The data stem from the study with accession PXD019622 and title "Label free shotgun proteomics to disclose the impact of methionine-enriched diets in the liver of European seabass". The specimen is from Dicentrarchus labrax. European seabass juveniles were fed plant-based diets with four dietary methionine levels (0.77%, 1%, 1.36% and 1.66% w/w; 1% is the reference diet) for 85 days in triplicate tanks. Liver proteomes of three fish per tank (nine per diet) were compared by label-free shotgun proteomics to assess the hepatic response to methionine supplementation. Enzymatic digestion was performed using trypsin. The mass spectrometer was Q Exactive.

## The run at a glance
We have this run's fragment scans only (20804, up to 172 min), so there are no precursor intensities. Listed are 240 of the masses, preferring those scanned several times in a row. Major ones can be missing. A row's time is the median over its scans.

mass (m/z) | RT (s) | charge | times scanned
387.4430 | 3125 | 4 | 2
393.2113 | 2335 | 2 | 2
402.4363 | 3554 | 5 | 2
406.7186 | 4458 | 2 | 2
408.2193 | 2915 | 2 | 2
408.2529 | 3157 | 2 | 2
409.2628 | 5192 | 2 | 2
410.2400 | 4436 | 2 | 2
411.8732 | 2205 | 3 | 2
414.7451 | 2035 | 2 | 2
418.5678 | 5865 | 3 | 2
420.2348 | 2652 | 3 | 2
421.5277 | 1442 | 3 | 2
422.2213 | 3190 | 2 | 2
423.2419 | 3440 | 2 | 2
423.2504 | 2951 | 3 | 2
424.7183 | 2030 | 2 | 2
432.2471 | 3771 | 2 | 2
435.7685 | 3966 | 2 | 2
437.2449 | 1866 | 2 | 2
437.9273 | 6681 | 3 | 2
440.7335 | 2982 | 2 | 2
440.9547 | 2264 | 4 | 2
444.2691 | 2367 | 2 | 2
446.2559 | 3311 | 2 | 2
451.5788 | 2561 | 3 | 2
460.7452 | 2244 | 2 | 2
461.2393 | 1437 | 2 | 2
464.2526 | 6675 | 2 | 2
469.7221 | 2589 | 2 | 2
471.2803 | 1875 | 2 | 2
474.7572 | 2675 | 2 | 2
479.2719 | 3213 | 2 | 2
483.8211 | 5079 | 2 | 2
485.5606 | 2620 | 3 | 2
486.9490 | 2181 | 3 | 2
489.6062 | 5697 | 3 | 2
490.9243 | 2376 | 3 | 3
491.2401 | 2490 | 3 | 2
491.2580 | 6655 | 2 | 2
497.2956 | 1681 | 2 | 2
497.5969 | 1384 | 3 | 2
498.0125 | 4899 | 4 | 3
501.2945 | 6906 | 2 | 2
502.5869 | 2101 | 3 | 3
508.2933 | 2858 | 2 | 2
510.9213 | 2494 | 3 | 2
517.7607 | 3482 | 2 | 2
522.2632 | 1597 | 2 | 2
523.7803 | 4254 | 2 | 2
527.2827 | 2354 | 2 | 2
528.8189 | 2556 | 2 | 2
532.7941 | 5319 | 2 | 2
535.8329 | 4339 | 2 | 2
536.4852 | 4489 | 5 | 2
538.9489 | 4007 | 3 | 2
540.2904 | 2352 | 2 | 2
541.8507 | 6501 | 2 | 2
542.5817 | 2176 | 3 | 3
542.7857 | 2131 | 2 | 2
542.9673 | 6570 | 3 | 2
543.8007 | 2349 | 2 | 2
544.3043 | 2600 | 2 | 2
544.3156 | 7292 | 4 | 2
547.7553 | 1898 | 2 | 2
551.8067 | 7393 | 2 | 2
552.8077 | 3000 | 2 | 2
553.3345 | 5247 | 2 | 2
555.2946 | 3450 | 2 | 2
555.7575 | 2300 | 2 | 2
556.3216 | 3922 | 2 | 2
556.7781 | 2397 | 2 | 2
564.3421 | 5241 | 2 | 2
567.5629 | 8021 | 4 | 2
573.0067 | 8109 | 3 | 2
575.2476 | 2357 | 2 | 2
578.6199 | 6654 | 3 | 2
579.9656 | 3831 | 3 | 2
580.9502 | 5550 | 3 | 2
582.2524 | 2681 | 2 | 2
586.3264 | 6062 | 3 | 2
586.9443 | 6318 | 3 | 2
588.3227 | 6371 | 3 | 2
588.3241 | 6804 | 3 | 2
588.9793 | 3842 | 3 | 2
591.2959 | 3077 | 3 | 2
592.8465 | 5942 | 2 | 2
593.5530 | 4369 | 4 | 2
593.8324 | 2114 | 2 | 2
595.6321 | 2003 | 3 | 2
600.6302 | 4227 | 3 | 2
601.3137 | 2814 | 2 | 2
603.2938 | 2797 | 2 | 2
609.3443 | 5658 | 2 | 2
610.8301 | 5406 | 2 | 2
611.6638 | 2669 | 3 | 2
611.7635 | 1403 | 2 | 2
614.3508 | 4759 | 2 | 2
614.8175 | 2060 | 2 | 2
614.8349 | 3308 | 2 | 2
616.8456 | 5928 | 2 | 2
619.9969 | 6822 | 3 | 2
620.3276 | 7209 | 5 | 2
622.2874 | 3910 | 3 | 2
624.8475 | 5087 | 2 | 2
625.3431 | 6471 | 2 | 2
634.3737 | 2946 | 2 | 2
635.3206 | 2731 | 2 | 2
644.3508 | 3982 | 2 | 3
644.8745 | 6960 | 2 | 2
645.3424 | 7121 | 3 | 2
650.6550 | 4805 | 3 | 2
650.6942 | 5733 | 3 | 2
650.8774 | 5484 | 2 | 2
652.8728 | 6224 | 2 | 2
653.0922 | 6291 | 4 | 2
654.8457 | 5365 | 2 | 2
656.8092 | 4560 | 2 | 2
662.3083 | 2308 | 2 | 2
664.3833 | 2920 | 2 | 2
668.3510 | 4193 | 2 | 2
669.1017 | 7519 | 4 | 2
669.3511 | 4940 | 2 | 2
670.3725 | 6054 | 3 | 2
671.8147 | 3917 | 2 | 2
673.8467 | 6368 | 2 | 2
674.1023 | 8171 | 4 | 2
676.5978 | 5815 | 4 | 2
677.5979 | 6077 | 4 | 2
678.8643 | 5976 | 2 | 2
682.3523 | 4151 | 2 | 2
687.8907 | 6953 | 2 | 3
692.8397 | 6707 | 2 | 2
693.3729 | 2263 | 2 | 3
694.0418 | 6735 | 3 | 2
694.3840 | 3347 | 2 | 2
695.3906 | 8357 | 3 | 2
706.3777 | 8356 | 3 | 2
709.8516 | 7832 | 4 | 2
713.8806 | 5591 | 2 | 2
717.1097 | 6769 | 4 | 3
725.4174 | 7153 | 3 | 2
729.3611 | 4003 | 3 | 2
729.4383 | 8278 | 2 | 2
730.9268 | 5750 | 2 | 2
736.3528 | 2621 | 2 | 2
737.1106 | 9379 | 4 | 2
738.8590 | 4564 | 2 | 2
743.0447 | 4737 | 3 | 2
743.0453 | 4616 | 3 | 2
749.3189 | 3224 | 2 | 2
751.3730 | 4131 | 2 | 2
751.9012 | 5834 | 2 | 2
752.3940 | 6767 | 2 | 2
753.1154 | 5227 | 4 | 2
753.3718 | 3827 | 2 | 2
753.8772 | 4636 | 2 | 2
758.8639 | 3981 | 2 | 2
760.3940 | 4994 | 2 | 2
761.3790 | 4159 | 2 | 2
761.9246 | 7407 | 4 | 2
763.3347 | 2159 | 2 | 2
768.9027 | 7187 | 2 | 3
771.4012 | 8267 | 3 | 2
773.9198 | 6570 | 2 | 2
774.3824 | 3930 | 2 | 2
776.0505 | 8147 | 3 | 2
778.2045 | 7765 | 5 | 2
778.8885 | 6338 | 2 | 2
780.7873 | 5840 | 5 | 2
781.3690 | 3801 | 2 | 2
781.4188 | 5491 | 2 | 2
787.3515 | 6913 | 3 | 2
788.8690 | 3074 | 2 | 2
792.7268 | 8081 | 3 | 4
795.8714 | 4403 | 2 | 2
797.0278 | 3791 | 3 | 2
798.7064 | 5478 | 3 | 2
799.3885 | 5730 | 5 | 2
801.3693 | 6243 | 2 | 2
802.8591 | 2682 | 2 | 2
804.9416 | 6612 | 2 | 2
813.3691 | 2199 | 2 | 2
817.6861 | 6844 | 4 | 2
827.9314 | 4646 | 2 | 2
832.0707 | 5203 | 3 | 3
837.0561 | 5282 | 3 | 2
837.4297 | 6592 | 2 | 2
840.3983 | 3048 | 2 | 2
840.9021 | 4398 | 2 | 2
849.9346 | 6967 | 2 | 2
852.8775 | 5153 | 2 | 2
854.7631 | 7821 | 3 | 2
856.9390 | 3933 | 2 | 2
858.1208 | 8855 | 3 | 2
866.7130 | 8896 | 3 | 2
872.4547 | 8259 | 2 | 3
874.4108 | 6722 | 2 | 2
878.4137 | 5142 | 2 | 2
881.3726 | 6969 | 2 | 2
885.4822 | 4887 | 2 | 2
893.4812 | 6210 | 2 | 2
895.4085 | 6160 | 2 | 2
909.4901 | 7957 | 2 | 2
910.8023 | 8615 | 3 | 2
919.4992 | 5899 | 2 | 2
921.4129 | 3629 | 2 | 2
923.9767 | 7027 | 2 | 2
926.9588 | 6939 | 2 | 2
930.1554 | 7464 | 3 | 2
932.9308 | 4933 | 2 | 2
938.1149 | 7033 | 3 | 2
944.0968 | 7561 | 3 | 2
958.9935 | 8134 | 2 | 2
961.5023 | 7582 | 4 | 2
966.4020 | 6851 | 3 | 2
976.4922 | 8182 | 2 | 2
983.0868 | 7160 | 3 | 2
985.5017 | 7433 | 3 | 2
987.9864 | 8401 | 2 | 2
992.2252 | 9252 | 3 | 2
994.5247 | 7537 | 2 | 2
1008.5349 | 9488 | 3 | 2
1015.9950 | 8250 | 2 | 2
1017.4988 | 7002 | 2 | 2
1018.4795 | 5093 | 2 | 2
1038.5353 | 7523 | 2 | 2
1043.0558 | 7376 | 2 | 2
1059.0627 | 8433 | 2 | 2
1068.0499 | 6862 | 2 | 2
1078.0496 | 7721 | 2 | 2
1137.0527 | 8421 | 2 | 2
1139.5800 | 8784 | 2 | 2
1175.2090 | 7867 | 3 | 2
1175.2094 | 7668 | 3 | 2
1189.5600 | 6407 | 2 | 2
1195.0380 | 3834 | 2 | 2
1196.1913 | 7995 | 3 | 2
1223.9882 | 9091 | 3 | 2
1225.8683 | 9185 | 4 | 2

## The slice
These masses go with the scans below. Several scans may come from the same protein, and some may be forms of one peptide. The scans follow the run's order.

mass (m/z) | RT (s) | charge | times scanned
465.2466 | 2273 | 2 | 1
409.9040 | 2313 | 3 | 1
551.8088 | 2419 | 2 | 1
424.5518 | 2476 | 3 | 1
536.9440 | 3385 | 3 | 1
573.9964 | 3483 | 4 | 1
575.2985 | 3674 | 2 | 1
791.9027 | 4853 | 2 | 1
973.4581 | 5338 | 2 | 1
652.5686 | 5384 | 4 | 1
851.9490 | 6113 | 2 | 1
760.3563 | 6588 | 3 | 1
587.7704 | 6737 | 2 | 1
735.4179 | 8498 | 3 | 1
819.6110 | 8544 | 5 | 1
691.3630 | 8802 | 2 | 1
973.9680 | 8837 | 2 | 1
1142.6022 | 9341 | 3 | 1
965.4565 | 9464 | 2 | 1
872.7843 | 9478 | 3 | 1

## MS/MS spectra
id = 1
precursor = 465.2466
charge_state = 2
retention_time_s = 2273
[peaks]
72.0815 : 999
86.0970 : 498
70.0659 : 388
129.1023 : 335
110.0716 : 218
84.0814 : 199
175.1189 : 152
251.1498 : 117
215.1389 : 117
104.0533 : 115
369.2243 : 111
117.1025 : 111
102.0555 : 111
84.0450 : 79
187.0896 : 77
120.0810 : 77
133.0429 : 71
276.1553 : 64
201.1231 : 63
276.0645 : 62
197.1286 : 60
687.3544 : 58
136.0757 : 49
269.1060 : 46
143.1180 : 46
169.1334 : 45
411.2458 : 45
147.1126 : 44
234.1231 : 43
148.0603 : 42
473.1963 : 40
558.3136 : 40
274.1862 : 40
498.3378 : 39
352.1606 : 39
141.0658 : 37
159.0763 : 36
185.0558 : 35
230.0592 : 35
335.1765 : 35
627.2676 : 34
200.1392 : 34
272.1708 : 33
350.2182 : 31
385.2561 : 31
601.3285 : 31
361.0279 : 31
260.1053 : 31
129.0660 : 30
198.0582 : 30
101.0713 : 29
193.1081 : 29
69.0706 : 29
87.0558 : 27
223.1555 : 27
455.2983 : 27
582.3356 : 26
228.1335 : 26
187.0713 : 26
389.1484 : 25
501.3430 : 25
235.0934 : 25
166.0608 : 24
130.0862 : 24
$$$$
Proposed peptide: EIEFHVR
Chance of being right: 0.98
Protein: Inter-alpha-trypsin inhibitor heavy chain 3b, tandem duplicate 1 (LOC127372346, A0A8P4KPX1)
Ion assignments:
72.0815  Imm-V
84.0450  Imm-E-H2O
86.0970  Imm-L/I
102.0555  a1+
110.0716  Imm-H
120.0810  Imm-F
175.1189  y1+
215.1389  a2+
274.1862  y2+
335.1765  y5-H2O++
411.2458  y3+
558.3136  y4+
687.3544  y5+

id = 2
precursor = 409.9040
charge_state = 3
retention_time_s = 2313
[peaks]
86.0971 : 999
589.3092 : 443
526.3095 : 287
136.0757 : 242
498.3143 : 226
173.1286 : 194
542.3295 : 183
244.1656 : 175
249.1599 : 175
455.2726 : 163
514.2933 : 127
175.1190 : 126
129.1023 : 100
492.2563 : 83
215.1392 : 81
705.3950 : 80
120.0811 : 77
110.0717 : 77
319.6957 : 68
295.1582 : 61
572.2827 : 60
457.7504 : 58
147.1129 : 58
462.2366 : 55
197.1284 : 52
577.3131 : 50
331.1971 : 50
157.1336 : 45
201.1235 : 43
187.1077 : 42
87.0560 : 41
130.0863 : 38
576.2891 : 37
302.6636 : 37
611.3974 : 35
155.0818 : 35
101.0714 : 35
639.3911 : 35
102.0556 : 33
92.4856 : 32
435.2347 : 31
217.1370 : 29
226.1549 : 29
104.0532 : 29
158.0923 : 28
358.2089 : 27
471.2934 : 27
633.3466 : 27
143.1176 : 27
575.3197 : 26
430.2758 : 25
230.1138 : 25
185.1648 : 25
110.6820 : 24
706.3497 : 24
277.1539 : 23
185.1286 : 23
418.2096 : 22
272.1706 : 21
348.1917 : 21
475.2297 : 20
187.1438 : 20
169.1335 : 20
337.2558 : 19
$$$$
Proposed peptide: RLANALPGPYR
Chance of being right: 0.99
Protein: Vinculin (LOC127373107, A0A8P4KPX5)
Ion assignments:
86.0971  Imm-L/I
87.0560  Imm-N
136.0757  Imm-Y
155.0818  internal PG
157.1336  internal LA-CO
158.0923  y1-NH3+
175.1190  y1+
185.1286  internal LA
295.1582  y5++
418.2096  y3-NH3+
435.2347  y3+
455.2726  b4+
475.2297  y4-NH3+
492.2563  y4+
498.3143  a5+
526.3095  b5+
572.2827  y5-NH3+
589.3092  y5+
611.3974  a6+
639.3911  b6+

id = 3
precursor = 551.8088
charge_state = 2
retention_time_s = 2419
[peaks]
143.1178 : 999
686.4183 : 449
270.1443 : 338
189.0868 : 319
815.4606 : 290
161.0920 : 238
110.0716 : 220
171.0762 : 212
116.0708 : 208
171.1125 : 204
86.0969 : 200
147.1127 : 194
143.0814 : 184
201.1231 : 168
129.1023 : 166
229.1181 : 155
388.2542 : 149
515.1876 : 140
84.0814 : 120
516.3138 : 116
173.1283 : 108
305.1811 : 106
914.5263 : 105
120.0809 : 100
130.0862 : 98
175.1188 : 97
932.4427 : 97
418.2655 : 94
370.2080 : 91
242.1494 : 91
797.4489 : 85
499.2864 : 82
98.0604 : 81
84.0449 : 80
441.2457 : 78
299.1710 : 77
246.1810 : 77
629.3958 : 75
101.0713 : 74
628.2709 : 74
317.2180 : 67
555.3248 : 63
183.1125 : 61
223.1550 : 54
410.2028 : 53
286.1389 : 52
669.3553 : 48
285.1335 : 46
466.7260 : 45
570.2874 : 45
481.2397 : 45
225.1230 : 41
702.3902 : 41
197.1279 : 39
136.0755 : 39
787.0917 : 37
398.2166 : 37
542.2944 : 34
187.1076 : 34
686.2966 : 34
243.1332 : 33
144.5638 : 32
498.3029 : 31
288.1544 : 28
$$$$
Proposed peptide: STVEGIQAAVK
Chance of being right: 0.99
Protein: Vinculin (LOC127373107, A0A8P4KPX5)
Ion assignments:
84.0449  Imm-E-H2O
84.0814  Imm-K-NH3
86.0969  Imm-L/I
101.0713  Imm-Q
129.1023  y1-H2O+
130.0862  y1-NH3+
147.1127  y1+
161.0920  a2+
171.0762  b2-H2O+
189.0868  b2+
242.1494  internal AAV
246.1810  y2+
270.1443  b3-H2O+
286.1389  internal VEG
288.1544  b3+
299.1710  internal GIQ
317.2180  y3+
370.2080  internal GIQA
388.2542  y4+
499.2864  y5-NH3+
516.3138  y5+
629.3958  y6+
686.4183  y7+
797.4489  y8-H2O+
815.4606  y8+
914.5263  y9+

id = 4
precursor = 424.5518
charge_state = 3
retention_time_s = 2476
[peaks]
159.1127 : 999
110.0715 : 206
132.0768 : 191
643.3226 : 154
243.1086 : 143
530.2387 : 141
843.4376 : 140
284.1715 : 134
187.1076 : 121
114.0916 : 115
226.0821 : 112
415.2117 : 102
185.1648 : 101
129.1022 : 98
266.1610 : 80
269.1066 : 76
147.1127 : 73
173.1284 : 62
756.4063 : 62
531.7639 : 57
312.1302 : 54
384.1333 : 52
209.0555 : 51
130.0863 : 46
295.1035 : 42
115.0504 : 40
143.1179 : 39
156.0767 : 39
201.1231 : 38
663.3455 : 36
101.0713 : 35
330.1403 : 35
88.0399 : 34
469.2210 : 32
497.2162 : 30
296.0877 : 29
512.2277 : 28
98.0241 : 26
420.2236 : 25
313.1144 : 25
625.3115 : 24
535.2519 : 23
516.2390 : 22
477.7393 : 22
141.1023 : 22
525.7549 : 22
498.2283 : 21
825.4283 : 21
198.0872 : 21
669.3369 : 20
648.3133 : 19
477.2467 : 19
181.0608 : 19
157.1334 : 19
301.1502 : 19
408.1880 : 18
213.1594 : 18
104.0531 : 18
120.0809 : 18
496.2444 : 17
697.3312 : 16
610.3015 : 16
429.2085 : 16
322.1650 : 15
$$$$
Proposed peptide: SVNQSLLDMHK
Chance of being right: 0.99
Protein: Ferritin (LOC127351862, A0A8C4I394)
Ion assignments:
88.0399  Imm-D
101.0713  Imm-Q
104.0531  Imm-M
110.0715  Imm-H
129.1022  y1-H2O+
130.0863  y1-NH3+
147.1127  y1+
159.1127  a2+
173.1284  internal SL-CO
187.1076  b2+
201.1231  internal SL
243.1086  internal NQ
266.1610  y2-H2O+
269.1066  internal MH
284.1715  y2+
301.1502  b3+
312.1302  internal NQS-H2O
322.1650  y5++
330.1403  internal NQS
384.1333  internal DMH
415.2117  y3+
429.2085  b4+
477.2467  y8-H2O++
477.7393  y8-NH3++
497.2162  internal LDMH
498.2283  b5-H2O+
512.2277  y4-H2O+
516.2390  b5+
530.2387  y4+
625.3115  y5-H2O+
643.3226  y5+
756.4063  y6+
825.4283  y7-H2O+
843.4376  y7+

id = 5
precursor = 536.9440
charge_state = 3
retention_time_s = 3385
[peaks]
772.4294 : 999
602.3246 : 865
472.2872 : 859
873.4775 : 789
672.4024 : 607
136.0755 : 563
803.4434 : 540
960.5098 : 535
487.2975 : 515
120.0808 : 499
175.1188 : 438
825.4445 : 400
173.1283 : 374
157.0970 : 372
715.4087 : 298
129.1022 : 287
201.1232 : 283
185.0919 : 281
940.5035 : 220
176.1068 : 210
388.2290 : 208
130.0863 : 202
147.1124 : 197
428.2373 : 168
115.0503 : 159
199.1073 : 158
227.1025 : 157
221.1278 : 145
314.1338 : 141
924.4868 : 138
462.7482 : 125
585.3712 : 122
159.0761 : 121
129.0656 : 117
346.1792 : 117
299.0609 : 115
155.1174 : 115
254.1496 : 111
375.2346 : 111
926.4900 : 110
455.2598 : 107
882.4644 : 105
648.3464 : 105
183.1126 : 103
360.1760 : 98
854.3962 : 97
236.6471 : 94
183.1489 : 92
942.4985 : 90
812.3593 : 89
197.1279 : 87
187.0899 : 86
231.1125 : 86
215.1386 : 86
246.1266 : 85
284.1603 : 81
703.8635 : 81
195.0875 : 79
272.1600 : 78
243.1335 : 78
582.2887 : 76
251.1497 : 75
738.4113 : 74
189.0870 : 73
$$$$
Proposed peptide: SPEINQHMSIPISR
Chance of being right: 0.99
Protein: Complement component 5 (A0A8P4K0Z8)
Ion assignments:
157.0970  a2+
175.1188  y1+
185.0919  b2+
236.6471  y4++
314.1338  b3+
375.2346  y3+
455.2598  y4-NH3+
472.2872  y4+
582.2887  internal PEINQ
585.3712  y5+
648.3464  y11++
672.4024  y6+
703.8635  y12-H2O++
803.4434  y7+
940.5035  y8+

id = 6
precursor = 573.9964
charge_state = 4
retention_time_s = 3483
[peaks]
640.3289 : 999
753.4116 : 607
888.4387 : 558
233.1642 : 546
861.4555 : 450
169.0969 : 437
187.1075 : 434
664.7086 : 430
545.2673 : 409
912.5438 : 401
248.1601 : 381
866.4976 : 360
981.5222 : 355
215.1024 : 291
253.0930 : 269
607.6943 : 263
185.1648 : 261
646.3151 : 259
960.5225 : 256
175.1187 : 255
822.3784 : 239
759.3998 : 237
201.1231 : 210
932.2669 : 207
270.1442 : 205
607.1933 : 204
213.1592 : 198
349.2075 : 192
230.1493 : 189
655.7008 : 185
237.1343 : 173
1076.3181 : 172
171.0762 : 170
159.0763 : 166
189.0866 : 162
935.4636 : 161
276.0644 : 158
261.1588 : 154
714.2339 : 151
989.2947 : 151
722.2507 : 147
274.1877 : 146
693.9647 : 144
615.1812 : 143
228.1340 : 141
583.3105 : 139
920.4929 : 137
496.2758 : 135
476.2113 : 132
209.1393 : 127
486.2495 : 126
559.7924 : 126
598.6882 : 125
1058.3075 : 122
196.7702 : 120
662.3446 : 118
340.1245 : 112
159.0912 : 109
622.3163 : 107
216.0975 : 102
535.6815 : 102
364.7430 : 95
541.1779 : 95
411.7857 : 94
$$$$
Proposed peptide: VDC(+57.02)SDHDSDGSHDLIGSFTTK
Chance of being right: 0.99
Protein: Cpne1 protein (CPNE1, E6ZGF6)
Ion assignments:
187.1075  a2+
215.1024  b2+
230.1493  y2-H2O+
248.1601  y2+
340.1245  internal SDH
349.2075  y3+
496.2758  y4+
535.6815  b10-H2O++
559.7924  y10++
583.3105  y5+
622.3163  y6-H2O+
640.3289  y6+
714.2339  b13++
753.4116  y7+
866.4976  y8+
981.5222  y9+

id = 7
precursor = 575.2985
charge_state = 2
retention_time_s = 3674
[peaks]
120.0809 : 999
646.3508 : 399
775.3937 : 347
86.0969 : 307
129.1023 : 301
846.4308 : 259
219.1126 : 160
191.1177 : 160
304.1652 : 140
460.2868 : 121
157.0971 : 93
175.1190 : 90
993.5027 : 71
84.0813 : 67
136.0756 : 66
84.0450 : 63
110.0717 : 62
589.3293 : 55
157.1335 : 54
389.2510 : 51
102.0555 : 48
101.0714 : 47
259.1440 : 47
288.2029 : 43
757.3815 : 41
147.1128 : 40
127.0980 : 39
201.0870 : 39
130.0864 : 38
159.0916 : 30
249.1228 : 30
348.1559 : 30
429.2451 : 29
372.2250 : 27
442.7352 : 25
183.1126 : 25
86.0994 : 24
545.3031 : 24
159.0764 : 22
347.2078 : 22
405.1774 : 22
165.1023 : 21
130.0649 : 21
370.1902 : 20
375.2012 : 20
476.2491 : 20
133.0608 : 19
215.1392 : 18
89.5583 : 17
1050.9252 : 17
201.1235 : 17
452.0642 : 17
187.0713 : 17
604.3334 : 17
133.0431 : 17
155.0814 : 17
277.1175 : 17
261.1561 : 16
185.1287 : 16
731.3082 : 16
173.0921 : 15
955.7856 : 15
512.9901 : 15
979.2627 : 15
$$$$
Proposed peptide: GVFAEGEATLR
Chance of being right: 0.99
Protein: Glutamine--tRNA ligase (A0A8C4GPJ8)
Ion assignments:
84.0450  Imm-E-H2O
86.0969  Imm-L/I
102.0555  Imm-E
120.0809  Imm-F
129.1023  a2+
155.0814  internal AT-H2O
157.0971  b2+
159.0764  internal EG-CO
173.0921  internal AT
175.1190  y1+
187.0713  internal EG
191.1177  internal FA-CO
201.0870  internal AE
215.1392  internal TL
219.1126  internal FA
288.2029  y2+
304.1652  b3+
347.2078  a4+
348.1559  internal FAE
372.2250  y3-NH3+
375.2012  b4+
389.2510  y3+
405.1774  internal FAEG
460.2868  y4+
589.3293  y5+
646.3508  y6+
757.3815  y7-H2O+
775.3937  y7+
846.4308  y8+
993.5027  y9+

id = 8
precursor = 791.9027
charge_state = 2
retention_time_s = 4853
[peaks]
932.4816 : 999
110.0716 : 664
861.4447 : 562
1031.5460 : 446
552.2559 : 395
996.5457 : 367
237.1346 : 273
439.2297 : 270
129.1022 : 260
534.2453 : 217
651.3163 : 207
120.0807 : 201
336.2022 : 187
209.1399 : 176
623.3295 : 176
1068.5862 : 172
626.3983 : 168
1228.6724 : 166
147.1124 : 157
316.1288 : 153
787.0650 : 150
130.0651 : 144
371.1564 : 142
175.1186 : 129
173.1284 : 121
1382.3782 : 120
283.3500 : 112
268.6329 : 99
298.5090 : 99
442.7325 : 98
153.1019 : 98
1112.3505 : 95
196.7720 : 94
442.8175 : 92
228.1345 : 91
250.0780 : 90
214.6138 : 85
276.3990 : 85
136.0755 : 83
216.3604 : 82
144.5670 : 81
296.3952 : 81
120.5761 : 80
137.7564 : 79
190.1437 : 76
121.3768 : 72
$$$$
Proposed peptide: EWVHVAPLPDTYR
Chance of being right: 0.99
Protein: 5-phosphohydroxy-L-lysine phospho-lyase (phykpl, A0A8C4FDV3)
Ion assignments:
110.0716  Imm-H
136.0755  Imm-Y
175.1186  y1+
209.1399  internal VH-CO
237.1346  internal VH
316.1288  b2+
336.2022  internal VHV
439.2297  y3+
534.2453  b4-H2O+
552.2559  b4+
861.4447  y7+
1031.5460  y9+

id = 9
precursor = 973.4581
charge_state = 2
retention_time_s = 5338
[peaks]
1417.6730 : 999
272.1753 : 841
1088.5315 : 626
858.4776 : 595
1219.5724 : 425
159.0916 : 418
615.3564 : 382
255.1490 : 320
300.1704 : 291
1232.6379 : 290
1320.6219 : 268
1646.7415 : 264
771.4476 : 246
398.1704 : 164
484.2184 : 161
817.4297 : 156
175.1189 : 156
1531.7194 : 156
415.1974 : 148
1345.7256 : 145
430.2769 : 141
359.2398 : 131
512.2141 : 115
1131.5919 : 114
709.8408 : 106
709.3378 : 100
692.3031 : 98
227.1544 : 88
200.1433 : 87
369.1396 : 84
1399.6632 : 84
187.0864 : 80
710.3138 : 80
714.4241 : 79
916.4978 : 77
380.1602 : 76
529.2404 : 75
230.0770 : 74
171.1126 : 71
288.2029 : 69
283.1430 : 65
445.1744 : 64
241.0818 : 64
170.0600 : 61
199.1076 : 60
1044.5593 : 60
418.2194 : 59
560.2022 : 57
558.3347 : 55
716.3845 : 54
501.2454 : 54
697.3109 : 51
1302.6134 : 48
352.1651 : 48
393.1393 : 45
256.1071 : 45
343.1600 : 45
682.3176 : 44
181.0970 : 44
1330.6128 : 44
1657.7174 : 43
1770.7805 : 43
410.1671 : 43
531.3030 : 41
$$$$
Proposed peptide: WIDNPTMDDSGVGQAAIR
Chance of being right: 0.99
Protein: Vinculin (LOC127373107, A0A8P4KPX5)
Ion assignments:
159.0916  Imm-W
171.1126  internal PT-CO
175.1189  y1+
181.0970  internal PT-H2O
199.1076  internal PT
230.0770  internal DN
272.1753  a2+
288.2029  y2+
300.1704  b2+
343.1600  internal IDN
359.2398  y3+
415.1974  b3+
430.2769  y4+
445.1744  internal PTMD
501.2454  a4+
512.2141  b4-NH3+
529.2404  b4+
558.3347  y5+
560.2022  internal PTMDD
615.3564  y6+
709.3378  y14++
709.8408  y14++ isotope
710.3138  b6-NH3+
714.4241  y7+
771.4476  y8+
858.4776  y9+
1088.5315  y11+
1219.5724  y12+
1302.6134  y13-H2O+
1320.6219  y13+
1399.6632  y14-H2O+
1417.6730  y14+
1531.7194  y15+
1646.7415  y16+
Probable second peptide in the scan: EEQSQITSQVTGQIGWR/2 at m/z 973.98, with y3+ 418.2194, y4+ 531.3030, y6+ 716.3845, y7+ 817.4297, y8+ 916.4978, y9+ 1044.5593, y10+ 1131.5919, y11+ 1232.6379, y12+ 1345.7256

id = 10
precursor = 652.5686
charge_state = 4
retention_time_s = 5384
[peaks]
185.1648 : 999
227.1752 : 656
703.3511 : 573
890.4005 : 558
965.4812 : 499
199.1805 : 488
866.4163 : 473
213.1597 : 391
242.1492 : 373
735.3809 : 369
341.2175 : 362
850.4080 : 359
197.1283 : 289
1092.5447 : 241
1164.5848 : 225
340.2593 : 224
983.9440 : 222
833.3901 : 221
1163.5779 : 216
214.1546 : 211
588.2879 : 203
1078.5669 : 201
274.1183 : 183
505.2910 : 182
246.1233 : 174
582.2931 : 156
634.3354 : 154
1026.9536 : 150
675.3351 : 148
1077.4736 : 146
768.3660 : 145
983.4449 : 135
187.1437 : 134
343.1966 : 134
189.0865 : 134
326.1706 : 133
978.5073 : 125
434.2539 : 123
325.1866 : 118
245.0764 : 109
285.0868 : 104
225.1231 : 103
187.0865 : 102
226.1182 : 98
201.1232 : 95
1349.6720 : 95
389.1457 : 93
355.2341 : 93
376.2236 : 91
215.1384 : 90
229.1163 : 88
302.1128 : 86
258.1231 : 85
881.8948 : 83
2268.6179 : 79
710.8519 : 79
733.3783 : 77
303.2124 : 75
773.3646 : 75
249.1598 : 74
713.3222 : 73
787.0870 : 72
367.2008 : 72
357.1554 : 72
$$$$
Proposed peptide: VLQLTSWDEDAWANKDTEAMKR
Chance of being right: 0.99
Protein: Vinculin (LOC127373107, A0A8P4KPX5)
Ion assignments:
185.1648  a2+
187.1437  internal LT-CO
189.0865  internal TS
197.1283  internal LT-H2O
213.1597  b2+
214.1546  internal LQ-CO
215.1384  internal LT
242.1492  internal LQ
245.0764  internal DE
246.1233  internal SW-CO
258.1231  internal AW
274.1183  internal SW
302.1128  internal WD
303.2124  y2+
325.1866  internal QLT-H2O
341.2175  b3+
343.1966  internal QLT
355.2341  internal LQL
389.1457  internal SWD
434.2539  y3+
505.2910  y4+
582.2931  y10++
634.3354  y5+
675.3351  y11++
710.8519  y12++
735.3809  y6+
768.3660  y13++
850.4080  y7+
881.8948  y15-NH3++
890.4005  y15++
978.5073  y8+
983.4449  y16++
983.9440  y16++ isotope
1026.9536  y17++
1077.4736  y18++
1092.5447  y9+
1163.5779  y10+
1164.5848  y10+ isotope
1349.6720  y11+

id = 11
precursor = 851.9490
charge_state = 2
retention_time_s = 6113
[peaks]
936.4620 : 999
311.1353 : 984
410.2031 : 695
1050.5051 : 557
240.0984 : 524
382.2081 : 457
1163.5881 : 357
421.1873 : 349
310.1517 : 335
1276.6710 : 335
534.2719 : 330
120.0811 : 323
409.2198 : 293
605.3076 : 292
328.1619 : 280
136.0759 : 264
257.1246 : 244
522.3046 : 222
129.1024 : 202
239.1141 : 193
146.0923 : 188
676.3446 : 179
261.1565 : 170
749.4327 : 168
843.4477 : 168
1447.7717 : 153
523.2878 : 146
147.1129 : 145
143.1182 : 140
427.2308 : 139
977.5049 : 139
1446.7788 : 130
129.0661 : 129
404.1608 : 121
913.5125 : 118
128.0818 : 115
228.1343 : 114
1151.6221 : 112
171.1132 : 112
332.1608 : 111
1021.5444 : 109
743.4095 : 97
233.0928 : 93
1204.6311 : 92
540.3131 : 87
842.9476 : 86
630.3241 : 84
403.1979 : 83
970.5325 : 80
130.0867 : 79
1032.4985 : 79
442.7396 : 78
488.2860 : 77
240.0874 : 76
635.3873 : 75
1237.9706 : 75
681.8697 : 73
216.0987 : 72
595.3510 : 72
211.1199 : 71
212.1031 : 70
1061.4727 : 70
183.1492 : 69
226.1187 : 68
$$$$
Proposed peptide: QQAVLLNPYAALC(+57.02)NK
Chance of being right: 0.99
Protein: Tetratricopeptide repeat protein 36 (ttc36, A0A8C4DHZ3)
Ion assignments:
129.1024  y1-H2O+
130.0867  y1-NH3+
136.0759  Imm-Y
143.1182  internal AV-CO
147.1129  y1+
171.1132  internal AV
212.1031  internal NP
228.1343  internal LN
239.1141  b2-H2O+
240.0984  b2-NH3+
257.1246  b2+
261.1565  y2+
310.1517  b3-H2O+
311.1353  b3-NH3+
328.1619  b3+
332.1608  internal PYA
403.1979  internal PYAA
404.1608  y3-NH3+
409.2198  b4-H2O+
410.2031  b4-NH3+
421.1873  y3+
427.2308  b4+
522.3046  b5-H2O+
523.2878  b5-NH3+
534.2719  y4+
540.3131  b5+
605.3076  y5+
630.3241  y11-NH3++
635.3873  b6-H2O+
676.3446  y6+
749.4327  b7-H2O+
842.9476  parent-H2O++
843.4477  parent-H2O++ isotope
936.4620  y8+
1050.5051  y9+
1151.6221  b11-H2O+
1163.5881  y10+
1276.6710  y11+
1446.7788  y13+
1447.7717  y13+ isotope

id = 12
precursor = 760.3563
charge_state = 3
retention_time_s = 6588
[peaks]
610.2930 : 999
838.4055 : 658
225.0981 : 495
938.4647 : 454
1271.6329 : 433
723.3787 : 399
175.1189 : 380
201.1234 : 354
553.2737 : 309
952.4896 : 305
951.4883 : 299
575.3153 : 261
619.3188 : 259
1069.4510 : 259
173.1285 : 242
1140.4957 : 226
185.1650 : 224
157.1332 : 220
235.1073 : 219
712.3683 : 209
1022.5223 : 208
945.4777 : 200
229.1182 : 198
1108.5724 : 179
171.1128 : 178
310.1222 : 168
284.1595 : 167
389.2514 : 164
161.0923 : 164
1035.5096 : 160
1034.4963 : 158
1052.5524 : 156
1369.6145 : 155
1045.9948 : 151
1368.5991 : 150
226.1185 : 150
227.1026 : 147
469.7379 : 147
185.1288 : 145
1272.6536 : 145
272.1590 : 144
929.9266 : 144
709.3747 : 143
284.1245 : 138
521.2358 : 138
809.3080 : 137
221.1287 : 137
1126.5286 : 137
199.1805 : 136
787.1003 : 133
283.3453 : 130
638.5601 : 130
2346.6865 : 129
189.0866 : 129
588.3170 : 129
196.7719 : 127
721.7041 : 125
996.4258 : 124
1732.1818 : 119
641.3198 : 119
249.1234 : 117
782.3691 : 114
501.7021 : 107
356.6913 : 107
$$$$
Proposed peptide: STPDGTEHGDFLALDLGGSSFR
Chance of being right: 0.90
Protein: Hexokinase-2 (hk2, A0A8C4E0R8)
Ion assignments:
161.0923  a2+
175.1189  y1+
189.0866  b2+
553.2737  y5+
610.2930  y6+
723.3787  y7+
838.4055  y8+
951.4883  y9+
952.4896  y9+ isotope
1022.5223  y10+
1045.9948  y20++

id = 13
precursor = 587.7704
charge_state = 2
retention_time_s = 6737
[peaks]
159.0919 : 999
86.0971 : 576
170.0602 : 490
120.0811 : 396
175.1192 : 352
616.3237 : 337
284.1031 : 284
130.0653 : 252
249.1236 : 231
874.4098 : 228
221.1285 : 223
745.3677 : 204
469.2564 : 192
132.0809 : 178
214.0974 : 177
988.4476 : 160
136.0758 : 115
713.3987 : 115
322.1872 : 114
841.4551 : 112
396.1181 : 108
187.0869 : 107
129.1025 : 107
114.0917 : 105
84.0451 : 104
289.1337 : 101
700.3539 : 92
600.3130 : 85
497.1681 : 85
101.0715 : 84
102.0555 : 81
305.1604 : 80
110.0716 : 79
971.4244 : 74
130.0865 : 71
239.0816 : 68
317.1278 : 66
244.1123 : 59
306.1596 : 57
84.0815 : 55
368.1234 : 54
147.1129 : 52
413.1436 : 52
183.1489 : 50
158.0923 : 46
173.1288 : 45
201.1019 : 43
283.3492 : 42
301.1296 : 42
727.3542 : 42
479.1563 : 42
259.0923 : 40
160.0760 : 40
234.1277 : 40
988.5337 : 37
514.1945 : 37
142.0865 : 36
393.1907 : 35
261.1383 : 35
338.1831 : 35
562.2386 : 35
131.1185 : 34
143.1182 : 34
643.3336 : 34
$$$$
Proposed peptide: WNEEFFFR
Chance of being right: 0.99
Protein: E3 ubiquitin-protein ligase (nedd4a, A0A8C4F3Q4)
Ion assignments:
84.0451  Imm-E-H2O
102.0555  Imm-E
120.0811  Imm-F
158.0923  y1-NH3+
159.0919  Imm-W
175.1192  y1+
259.0923  internal EE
284.1031  b2-NH3+
301.1296  b2+
305.1604  y2-NH3+
322.1872  y2+
413.1436  b3-NH3+
469.2564  y3+
616.3237  y4+
727.3542  y5-H2O+
745.3677  y5+
874.4098  y6+
971.4244  y7-NH3+
988.4476  y7+

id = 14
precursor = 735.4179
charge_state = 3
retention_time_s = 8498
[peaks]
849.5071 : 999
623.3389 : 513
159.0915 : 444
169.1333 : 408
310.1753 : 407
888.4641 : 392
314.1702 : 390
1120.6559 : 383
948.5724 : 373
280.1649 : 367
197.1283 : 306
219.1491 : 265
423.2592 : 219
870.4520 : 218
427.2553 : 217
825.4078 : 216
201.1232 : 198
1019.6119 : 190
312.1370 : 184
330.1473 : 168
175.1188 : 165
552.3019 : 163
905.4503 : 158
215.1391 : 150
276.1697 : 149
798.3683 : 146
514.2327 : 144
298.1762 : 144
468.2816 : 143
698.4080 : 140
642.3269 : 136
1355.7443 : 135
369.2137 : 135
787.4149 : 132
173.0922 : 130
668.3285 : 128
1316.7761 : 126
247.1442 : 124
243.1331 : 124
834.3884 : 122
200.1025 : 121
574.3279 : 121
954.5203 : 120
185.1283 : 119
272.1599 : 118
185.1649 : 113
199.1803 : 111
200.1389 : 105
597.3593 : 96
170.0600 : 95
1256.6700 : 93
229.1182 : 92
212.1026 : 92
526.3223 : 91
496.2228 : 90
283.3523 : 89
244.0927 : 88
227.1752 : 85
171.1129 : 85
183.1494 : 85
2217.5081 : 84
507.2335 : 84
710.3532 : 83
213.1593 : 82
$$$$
Proposed peptide: unidentified

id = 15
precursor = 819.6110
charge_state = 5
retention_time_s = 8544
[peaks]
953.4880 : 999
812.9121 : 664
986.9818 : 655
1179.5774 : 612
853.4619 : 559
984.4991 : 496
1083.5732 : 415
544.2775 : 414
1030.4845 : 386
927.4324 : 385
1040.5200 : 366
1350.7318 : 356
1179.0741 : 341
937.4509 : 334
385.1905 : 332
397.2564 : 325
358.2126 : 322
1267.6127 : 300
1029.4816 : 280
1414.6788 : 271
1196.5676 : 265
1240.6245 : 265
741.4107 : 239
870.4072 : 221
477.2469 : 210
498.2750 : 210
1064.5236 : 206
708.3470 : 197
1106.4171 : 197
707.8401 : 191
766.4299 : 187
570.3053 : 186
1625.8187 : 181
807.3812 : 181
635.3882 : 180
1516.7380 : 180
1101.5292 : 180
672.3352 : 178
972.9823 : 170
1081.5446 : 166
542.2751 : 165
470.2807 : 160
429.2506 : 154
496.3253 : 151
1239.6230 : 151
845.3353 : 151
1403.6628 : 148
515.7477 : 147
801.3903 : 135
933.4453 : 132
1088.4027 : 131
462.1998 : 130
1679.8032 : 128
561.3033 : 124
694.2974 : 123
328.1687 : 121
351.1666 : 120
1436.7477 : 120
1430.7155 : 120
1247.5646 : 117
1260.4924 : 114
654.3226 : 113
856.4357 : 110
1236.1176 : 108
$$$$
Proposed peptide: unassigned
Some peaks fit a peptide that may have been co-isolated: KYTHEVDVGQVGVNVPIPVPLPMFSFTGSR/4 at m/z 818.43, with y6+ 654.3226, y7+ 801.3903, y9+ 1029.4816, y11+ 1239.6230, b15+ 1625.8187

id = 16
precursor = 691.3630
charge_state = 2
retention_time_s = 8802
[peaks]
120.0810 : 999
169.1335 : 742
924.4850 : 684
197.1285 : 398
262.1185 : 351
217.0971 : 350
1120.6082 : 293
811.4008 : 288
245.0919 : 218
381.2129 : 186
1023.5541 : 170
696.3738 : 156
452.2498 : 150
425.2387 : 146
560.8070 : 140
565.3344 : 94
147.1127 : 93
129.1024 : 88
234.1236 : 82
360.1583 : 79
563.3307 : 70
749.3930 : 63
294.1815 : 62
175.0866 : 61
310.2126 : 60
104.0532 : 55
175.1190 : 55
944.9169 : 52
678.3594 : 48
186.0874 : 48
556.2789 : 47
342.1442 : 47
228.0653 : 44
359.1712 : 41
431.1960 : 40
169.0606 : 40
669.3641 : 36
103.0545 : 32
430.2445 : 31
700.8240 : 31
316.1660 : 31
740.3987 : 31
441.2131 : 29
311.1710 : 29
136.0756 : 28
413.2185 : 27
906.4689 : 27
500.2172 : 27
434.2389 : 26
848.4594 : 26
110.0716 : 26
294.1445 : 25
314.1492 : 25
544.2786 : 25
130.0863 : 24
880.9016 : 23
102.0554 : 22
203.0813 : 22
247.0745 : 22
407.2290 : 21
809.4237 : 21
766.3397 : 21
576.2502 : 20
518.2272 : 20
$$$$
Proposed peptide: FNPVLDMLASFK
Chance of being right: 0.99
Protein: Phosphorylase b kinase regulatory subunit (phkb, A0A8C4F8E3)
Ion assignments:
104.0532  Imm-M
120.0810  Imm-F
129.1024  y1-H2O+
130.0863  y1-NH3+
147.1127  y1+
169.1335  internal PV-CO
197.1285  internal PV
234.1236  a2+
245.0919  b2-NH3+
247.0745  internal DM
262.1185  b2+
294.1815  y2+
310.2126  internal PVL
311.1710  internal NPV
316.1660  internal MLA
342.1442  b3-NH3+
359.1712  b3+
360.1583  internal LDM
381.2129  y3+
425.2387  internal PVLD
431.1960  internal DMLA
434.2389  y4-H2O+
441.2131  b4-NH3+
452.2498  y4+
556.2789  internal PVLDM
560.8070  y10++
565.3344  y5+
669.3641  internal PVLDML
678.3594  y6-H2O+
696.3738  y6+
811.4008  y7+
906.4689  y8-H2O+
924.4850  y8+
1023.5541  y9+
1120.6082  y10+

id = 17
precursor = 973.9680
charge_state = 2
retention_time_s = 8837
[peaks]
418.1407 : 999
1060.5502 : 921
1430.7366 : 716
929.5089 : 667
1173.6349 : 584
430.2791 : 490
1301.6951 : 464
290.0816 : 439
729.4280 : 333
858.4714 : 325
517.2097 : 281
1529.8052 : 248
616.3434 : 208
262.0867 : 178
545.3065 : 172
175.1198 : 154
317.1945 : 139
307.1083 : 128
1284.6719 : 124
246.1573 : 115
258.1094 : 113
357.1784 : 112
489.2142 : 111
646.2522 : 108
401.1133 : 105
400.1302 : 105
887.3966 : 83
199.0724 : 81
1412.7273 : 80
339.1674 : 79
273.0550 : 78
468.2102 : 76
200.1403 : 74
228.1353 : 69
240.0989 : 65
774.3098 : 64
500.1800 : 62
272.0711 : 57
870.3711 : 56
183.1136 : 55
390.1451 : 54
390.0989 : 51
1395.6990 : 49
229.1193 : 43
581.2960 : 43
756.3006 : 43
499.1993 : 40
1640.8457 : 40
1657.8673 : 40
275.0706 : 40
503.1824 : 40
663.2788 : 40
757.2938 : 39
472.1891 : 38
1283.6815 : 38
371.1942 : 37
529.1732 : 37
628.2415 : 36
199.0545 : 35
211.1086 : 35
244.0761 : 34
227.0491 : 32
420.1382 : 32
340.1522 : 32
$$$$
Proposed peptide: C(+57.02)EQVEQLMAELADLAAR
Chance of being right: 0.99
Protein: Vinculin (LOC127373107, A0A8P4KPX5)
Ion assignments:
175.1198  y1+
200.1403  internal QV-CO
211.1086  internal VE-H2O
228.1353  internal QV
229.1193  internal VE
240.0989  internal EQ-H2O
246.1573  y2+
258.1094  internal EQ
262.0867  a2+
272.0711  b2-H2O+
290.0816  b2+
317.1945  y3+
339.1674  internal EQV-H2O
357.1784  internal EQV
371.1942  internal EQL
390.1451  a3+
400.1302  b3-H2O+
401.1133  b3-NH3+
418.1407  b3+
430.2791  y4+
489.2142  a4+
499.1993  b4-H2O+
500.1800  b4-NH3+
517.2097  b4+
545.3065  y5+
616.3434  y6+
628.2415  b5-H2O+
646.2522  b5+
729.4280  y7+
756.3006  b6-H2O+
774.3098  b6+
858.4714  y8+
870.3711  b7-NH3+
887.3966  b7+
929.5089  y9+
1060.5502  y10+
1173.6349  y11+
1283.6815  y12-H2O+
1284.6719  y12-NH3+
1301.6951  y12+
1412.7273  y13-H2O+
1430.7366  y13+
1529.8052  y14+
1640.8457  y15-NH3+
1657.8673  y15+

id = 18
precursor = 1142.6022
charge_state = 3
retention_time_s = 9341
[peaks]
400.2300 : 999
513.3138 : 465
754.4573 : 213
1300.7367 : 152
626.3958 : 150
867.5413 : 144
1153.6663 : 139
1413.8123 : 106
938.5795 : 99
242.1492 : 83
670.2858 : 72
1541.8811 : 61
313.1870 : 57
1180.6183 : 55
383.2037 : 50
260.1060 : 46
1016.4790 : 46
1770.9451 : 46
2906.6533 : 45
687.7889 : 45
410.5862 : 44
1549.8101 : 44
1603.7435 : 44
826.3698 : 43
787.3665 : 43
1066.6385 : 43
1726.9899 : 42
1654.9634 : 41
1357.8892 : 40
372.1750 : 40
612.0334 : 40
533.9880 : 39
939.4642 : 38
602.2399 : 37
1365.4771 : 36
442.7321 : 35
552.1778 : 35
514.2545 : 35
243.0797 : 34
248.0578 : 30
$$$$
Proposed peptide: ELEMQGVSAAEAGDLQAALQLFSQAIQILPQR
Chance of being right: 0.90
Protein: Tetratricopeptide repeat protein 36 (ttc36, A0A8C4DHZ3)
Ion assignments:
242.1492  internal LQ
260.1060  internal MQ
313.1870  internal LQA
372.1750  b3+
383.2037  y3-NH3+
400.2300  y3+
513.3138  y4+
626.3958  y5+
670.2858  b6-H2O+
754.4573  y6+
787.3665  b7+
867.5413  y7+
938.5795  y8+
1016.4790  b10+
1066.6385  y9+
1153.6663  y10+
1300.7367  y11+
1413.8123  y12+
1541.8811  y13+
1654.9634  y14+

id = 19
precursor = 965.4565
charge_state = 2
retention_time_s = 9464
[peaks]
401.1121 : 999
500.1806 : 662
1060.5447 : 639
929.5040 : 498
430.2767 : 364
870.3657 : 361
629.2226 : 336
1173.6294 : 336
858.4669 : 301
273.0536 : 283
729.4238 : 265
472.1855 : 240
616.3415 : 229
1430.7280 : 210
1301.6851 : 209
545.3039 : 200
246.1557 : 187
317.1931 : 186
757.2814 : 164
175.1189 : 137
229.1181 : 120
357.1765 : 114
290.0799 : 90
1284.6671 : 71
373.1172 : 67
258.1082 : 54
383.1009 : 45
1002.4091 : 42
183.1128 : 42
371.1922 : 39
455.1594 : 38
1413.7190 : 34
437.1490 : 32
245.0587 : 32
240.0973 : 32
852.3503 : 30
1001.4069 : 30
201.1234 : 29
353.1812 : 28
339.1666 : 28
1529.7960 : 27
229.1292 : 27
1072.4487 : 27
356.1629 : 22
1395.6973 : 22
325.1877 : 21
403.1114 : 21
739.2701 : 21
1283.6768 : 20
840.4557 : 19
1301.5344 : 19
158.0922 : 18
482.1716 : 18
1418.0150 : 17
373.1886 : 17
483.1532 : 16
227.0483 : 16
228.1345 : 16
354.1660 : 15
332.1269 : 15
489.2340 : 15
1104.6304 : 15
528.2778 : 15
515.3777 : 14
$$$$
Relative to scan 17, this peptide measures about 17.02 Da lighter. The peaks in common include scan 17's y7+, y8+, y9+, y10+, y11+, y12+, y13+ and y14+. Shifted by that mass: scan 17's b2+ to 273.0536, b3+ to 401.1121, b4+ to 500.1806, b5+ to 629.2226, b6+ to 757.2814.
Proposed peptide: C(+39.99)EQVEQLMAELADLAAR
Chance of being right: 0.75
Protein: Vinculin (LOC127373107, A0A8P4KPX5), if the peptide is right
Ion assignments:
158.0922  y1-NH3+
175.1189  y1+
201.1234  internal VE-CO
228.1345  internal QV
229.1181  internal VE
229.1292  y2-NH3+
240.0973  internal EQ-H2O
245.0587  a2+
246.1557  y2+
258.1082  internal EQ
273.0536  b2+
317.1931  y3+
332.1269  internal MAE
339.1666  internal EQV-H2O
353.1812  internal EQL-H2O
357.1765  internal EQV
371.1922  internal EQL
373.1172  a3+
373.1886  internal QLM
383.1009  b3-H2O+
401.1121  b3+
430.2767  y4+
472.1855  a4+
482.1716  b4-H2O+
483.1532  b4-NH3+
500.1806  b4+
528.2778  y5-NH3+
545.3039  y5+
616.3415  y6+
629.2226  b5+
729.4238  y7+
739.2701  b6-H2O+
757.2814  b6+
840.4557  y8-H2O+
852.3503  b7-H2O+
858.4669  y8+
870.3657  b7+
929.5040  y9+
1001.4069  b8+
1060.5447  y10+
1072.4487  b9+
1173.6294  y11+
1283.6768  y12-H2O+
1284.6671  y12-NH3+
1301.6851  y12+
1430.7280  y13+
1529.7960  y14+

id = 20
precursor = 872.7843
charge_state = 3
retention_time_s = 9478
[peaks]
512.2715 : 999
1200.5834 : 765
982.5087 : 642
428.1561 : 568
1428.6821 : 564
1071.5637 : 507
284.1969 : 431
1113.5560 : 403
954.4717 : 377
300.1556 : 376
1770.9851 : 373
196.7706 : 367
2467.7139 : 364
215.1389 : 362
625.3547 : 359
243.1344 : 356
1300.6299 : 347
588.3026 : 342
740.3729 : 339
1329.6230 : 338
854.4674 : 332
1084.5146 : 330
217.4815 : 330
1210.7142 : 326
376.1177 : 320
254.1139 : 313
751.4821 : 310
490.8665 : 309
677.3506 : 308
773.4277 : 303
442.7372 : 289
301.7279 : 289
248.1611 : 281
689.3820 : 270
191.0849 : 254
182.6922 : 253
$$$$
Proposed peptide: GILEYLTVAEVVESMEDLITYTK
Chance of being right: 0.90
Protein: Vinculin (LOC127373107, A0A8P4KPX5)
Ion assignments:
248.1611  y2+
284.1969  b3+
300.1556  internal VAE
376.1177  internal MED
512.2715  y4+
625.3547  y5+
689.3820  b6+
982.5087  y8+
1071.5637  b10-H2O+
1113.5560  y9+
1200.5834  y10+
1329.6230  y11+
1428.6821  y12+

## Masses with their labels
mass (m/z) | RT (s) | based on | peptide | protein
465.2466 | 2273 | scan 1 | EIEFHVR | Inter-alpha-trypsin inhibitor heavy chain 3b, tandem duplicate 1 (A0A8P4KPX1)
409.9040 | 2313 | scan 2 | RLANALPGPYR | Vinculin (A0A8P4KPX5)
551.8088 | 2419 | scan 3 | STVEGIQAAVK | Vinculin (A0A8P4KPX5)
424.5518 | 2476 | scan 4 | SVNQSLLDMHK | Ferritin (A0A8C4I394)
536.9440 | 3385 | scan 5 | SPEINQHMSIPISR | Complement component 5 (A0A8P4K0Z8)
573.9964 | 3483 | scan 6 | VDC(+57.02)SDHDSDGSHDLIGSFTTK | CPNE1
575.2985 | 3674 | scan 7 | GVFAEGEATLR | Glutamine--tRNA ligase (A0A8C4GPJ8)
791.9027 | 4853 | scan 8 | EWVHVAPLPDTYR | phykpl
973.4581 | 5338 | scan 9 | WIDNPTMDDSGVGQAAIR | Vinculin (A0A8P4KPX5)
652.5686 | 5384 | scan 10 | VLQLTSWDEDAWANKDTEAMKR | Vinculin (A0A8P4KPX5)
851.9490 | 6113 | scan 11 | QQAVLLNPYAALC(+57.02)NK | ttc36
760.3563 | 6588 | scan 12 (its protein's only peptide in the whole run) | STPDGTEHGDFLALDLGGSSFR | hk2 (rests on one peptide)
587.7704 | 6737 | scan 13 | WNEEFFFR | nedd4a
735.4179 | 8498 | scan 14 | unassigned | -
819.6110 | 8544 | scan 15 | unassigned | -
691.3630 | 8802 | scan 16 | FNPVLDMLASFK | phkb
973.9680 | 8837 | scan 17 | C(+57.02)EQVEQLMAELADLAAR | Vinculin (A0A8P4KPX5)
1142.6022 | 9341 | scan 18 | ELEMQGVSAAEAGDLQAALQLFSQAIQILPQR | ttc36
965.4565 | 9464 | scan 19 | C(+39.99)EQVEQLMAELADLAAR (uncertain) | Vinculin (A0A8P4KPX5), if the peptide is right
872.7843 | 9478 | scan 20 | GILEYLTVAEVVESMEDLITYTK | Vinculin (A0A8P4KPX5)

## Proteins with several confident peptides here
- Scans 2, 3, 9, 10, 17 and 20: 6 peptides of Vinculin (LOC127373107, A0A8P4KPX5). These scans cover residues 140-162, 247-268, 503-520, 528-538, 545-561 and 656-666 of its 1066 residues. Scan 19 may belong here too.
- Scans 11 and 18: 2 peptides of Tetratricopeptide repeat protein 36 (ttc36, A0A8C4DHZ3). These scans cover residues 49-80 and 155-169 of its 188 residues.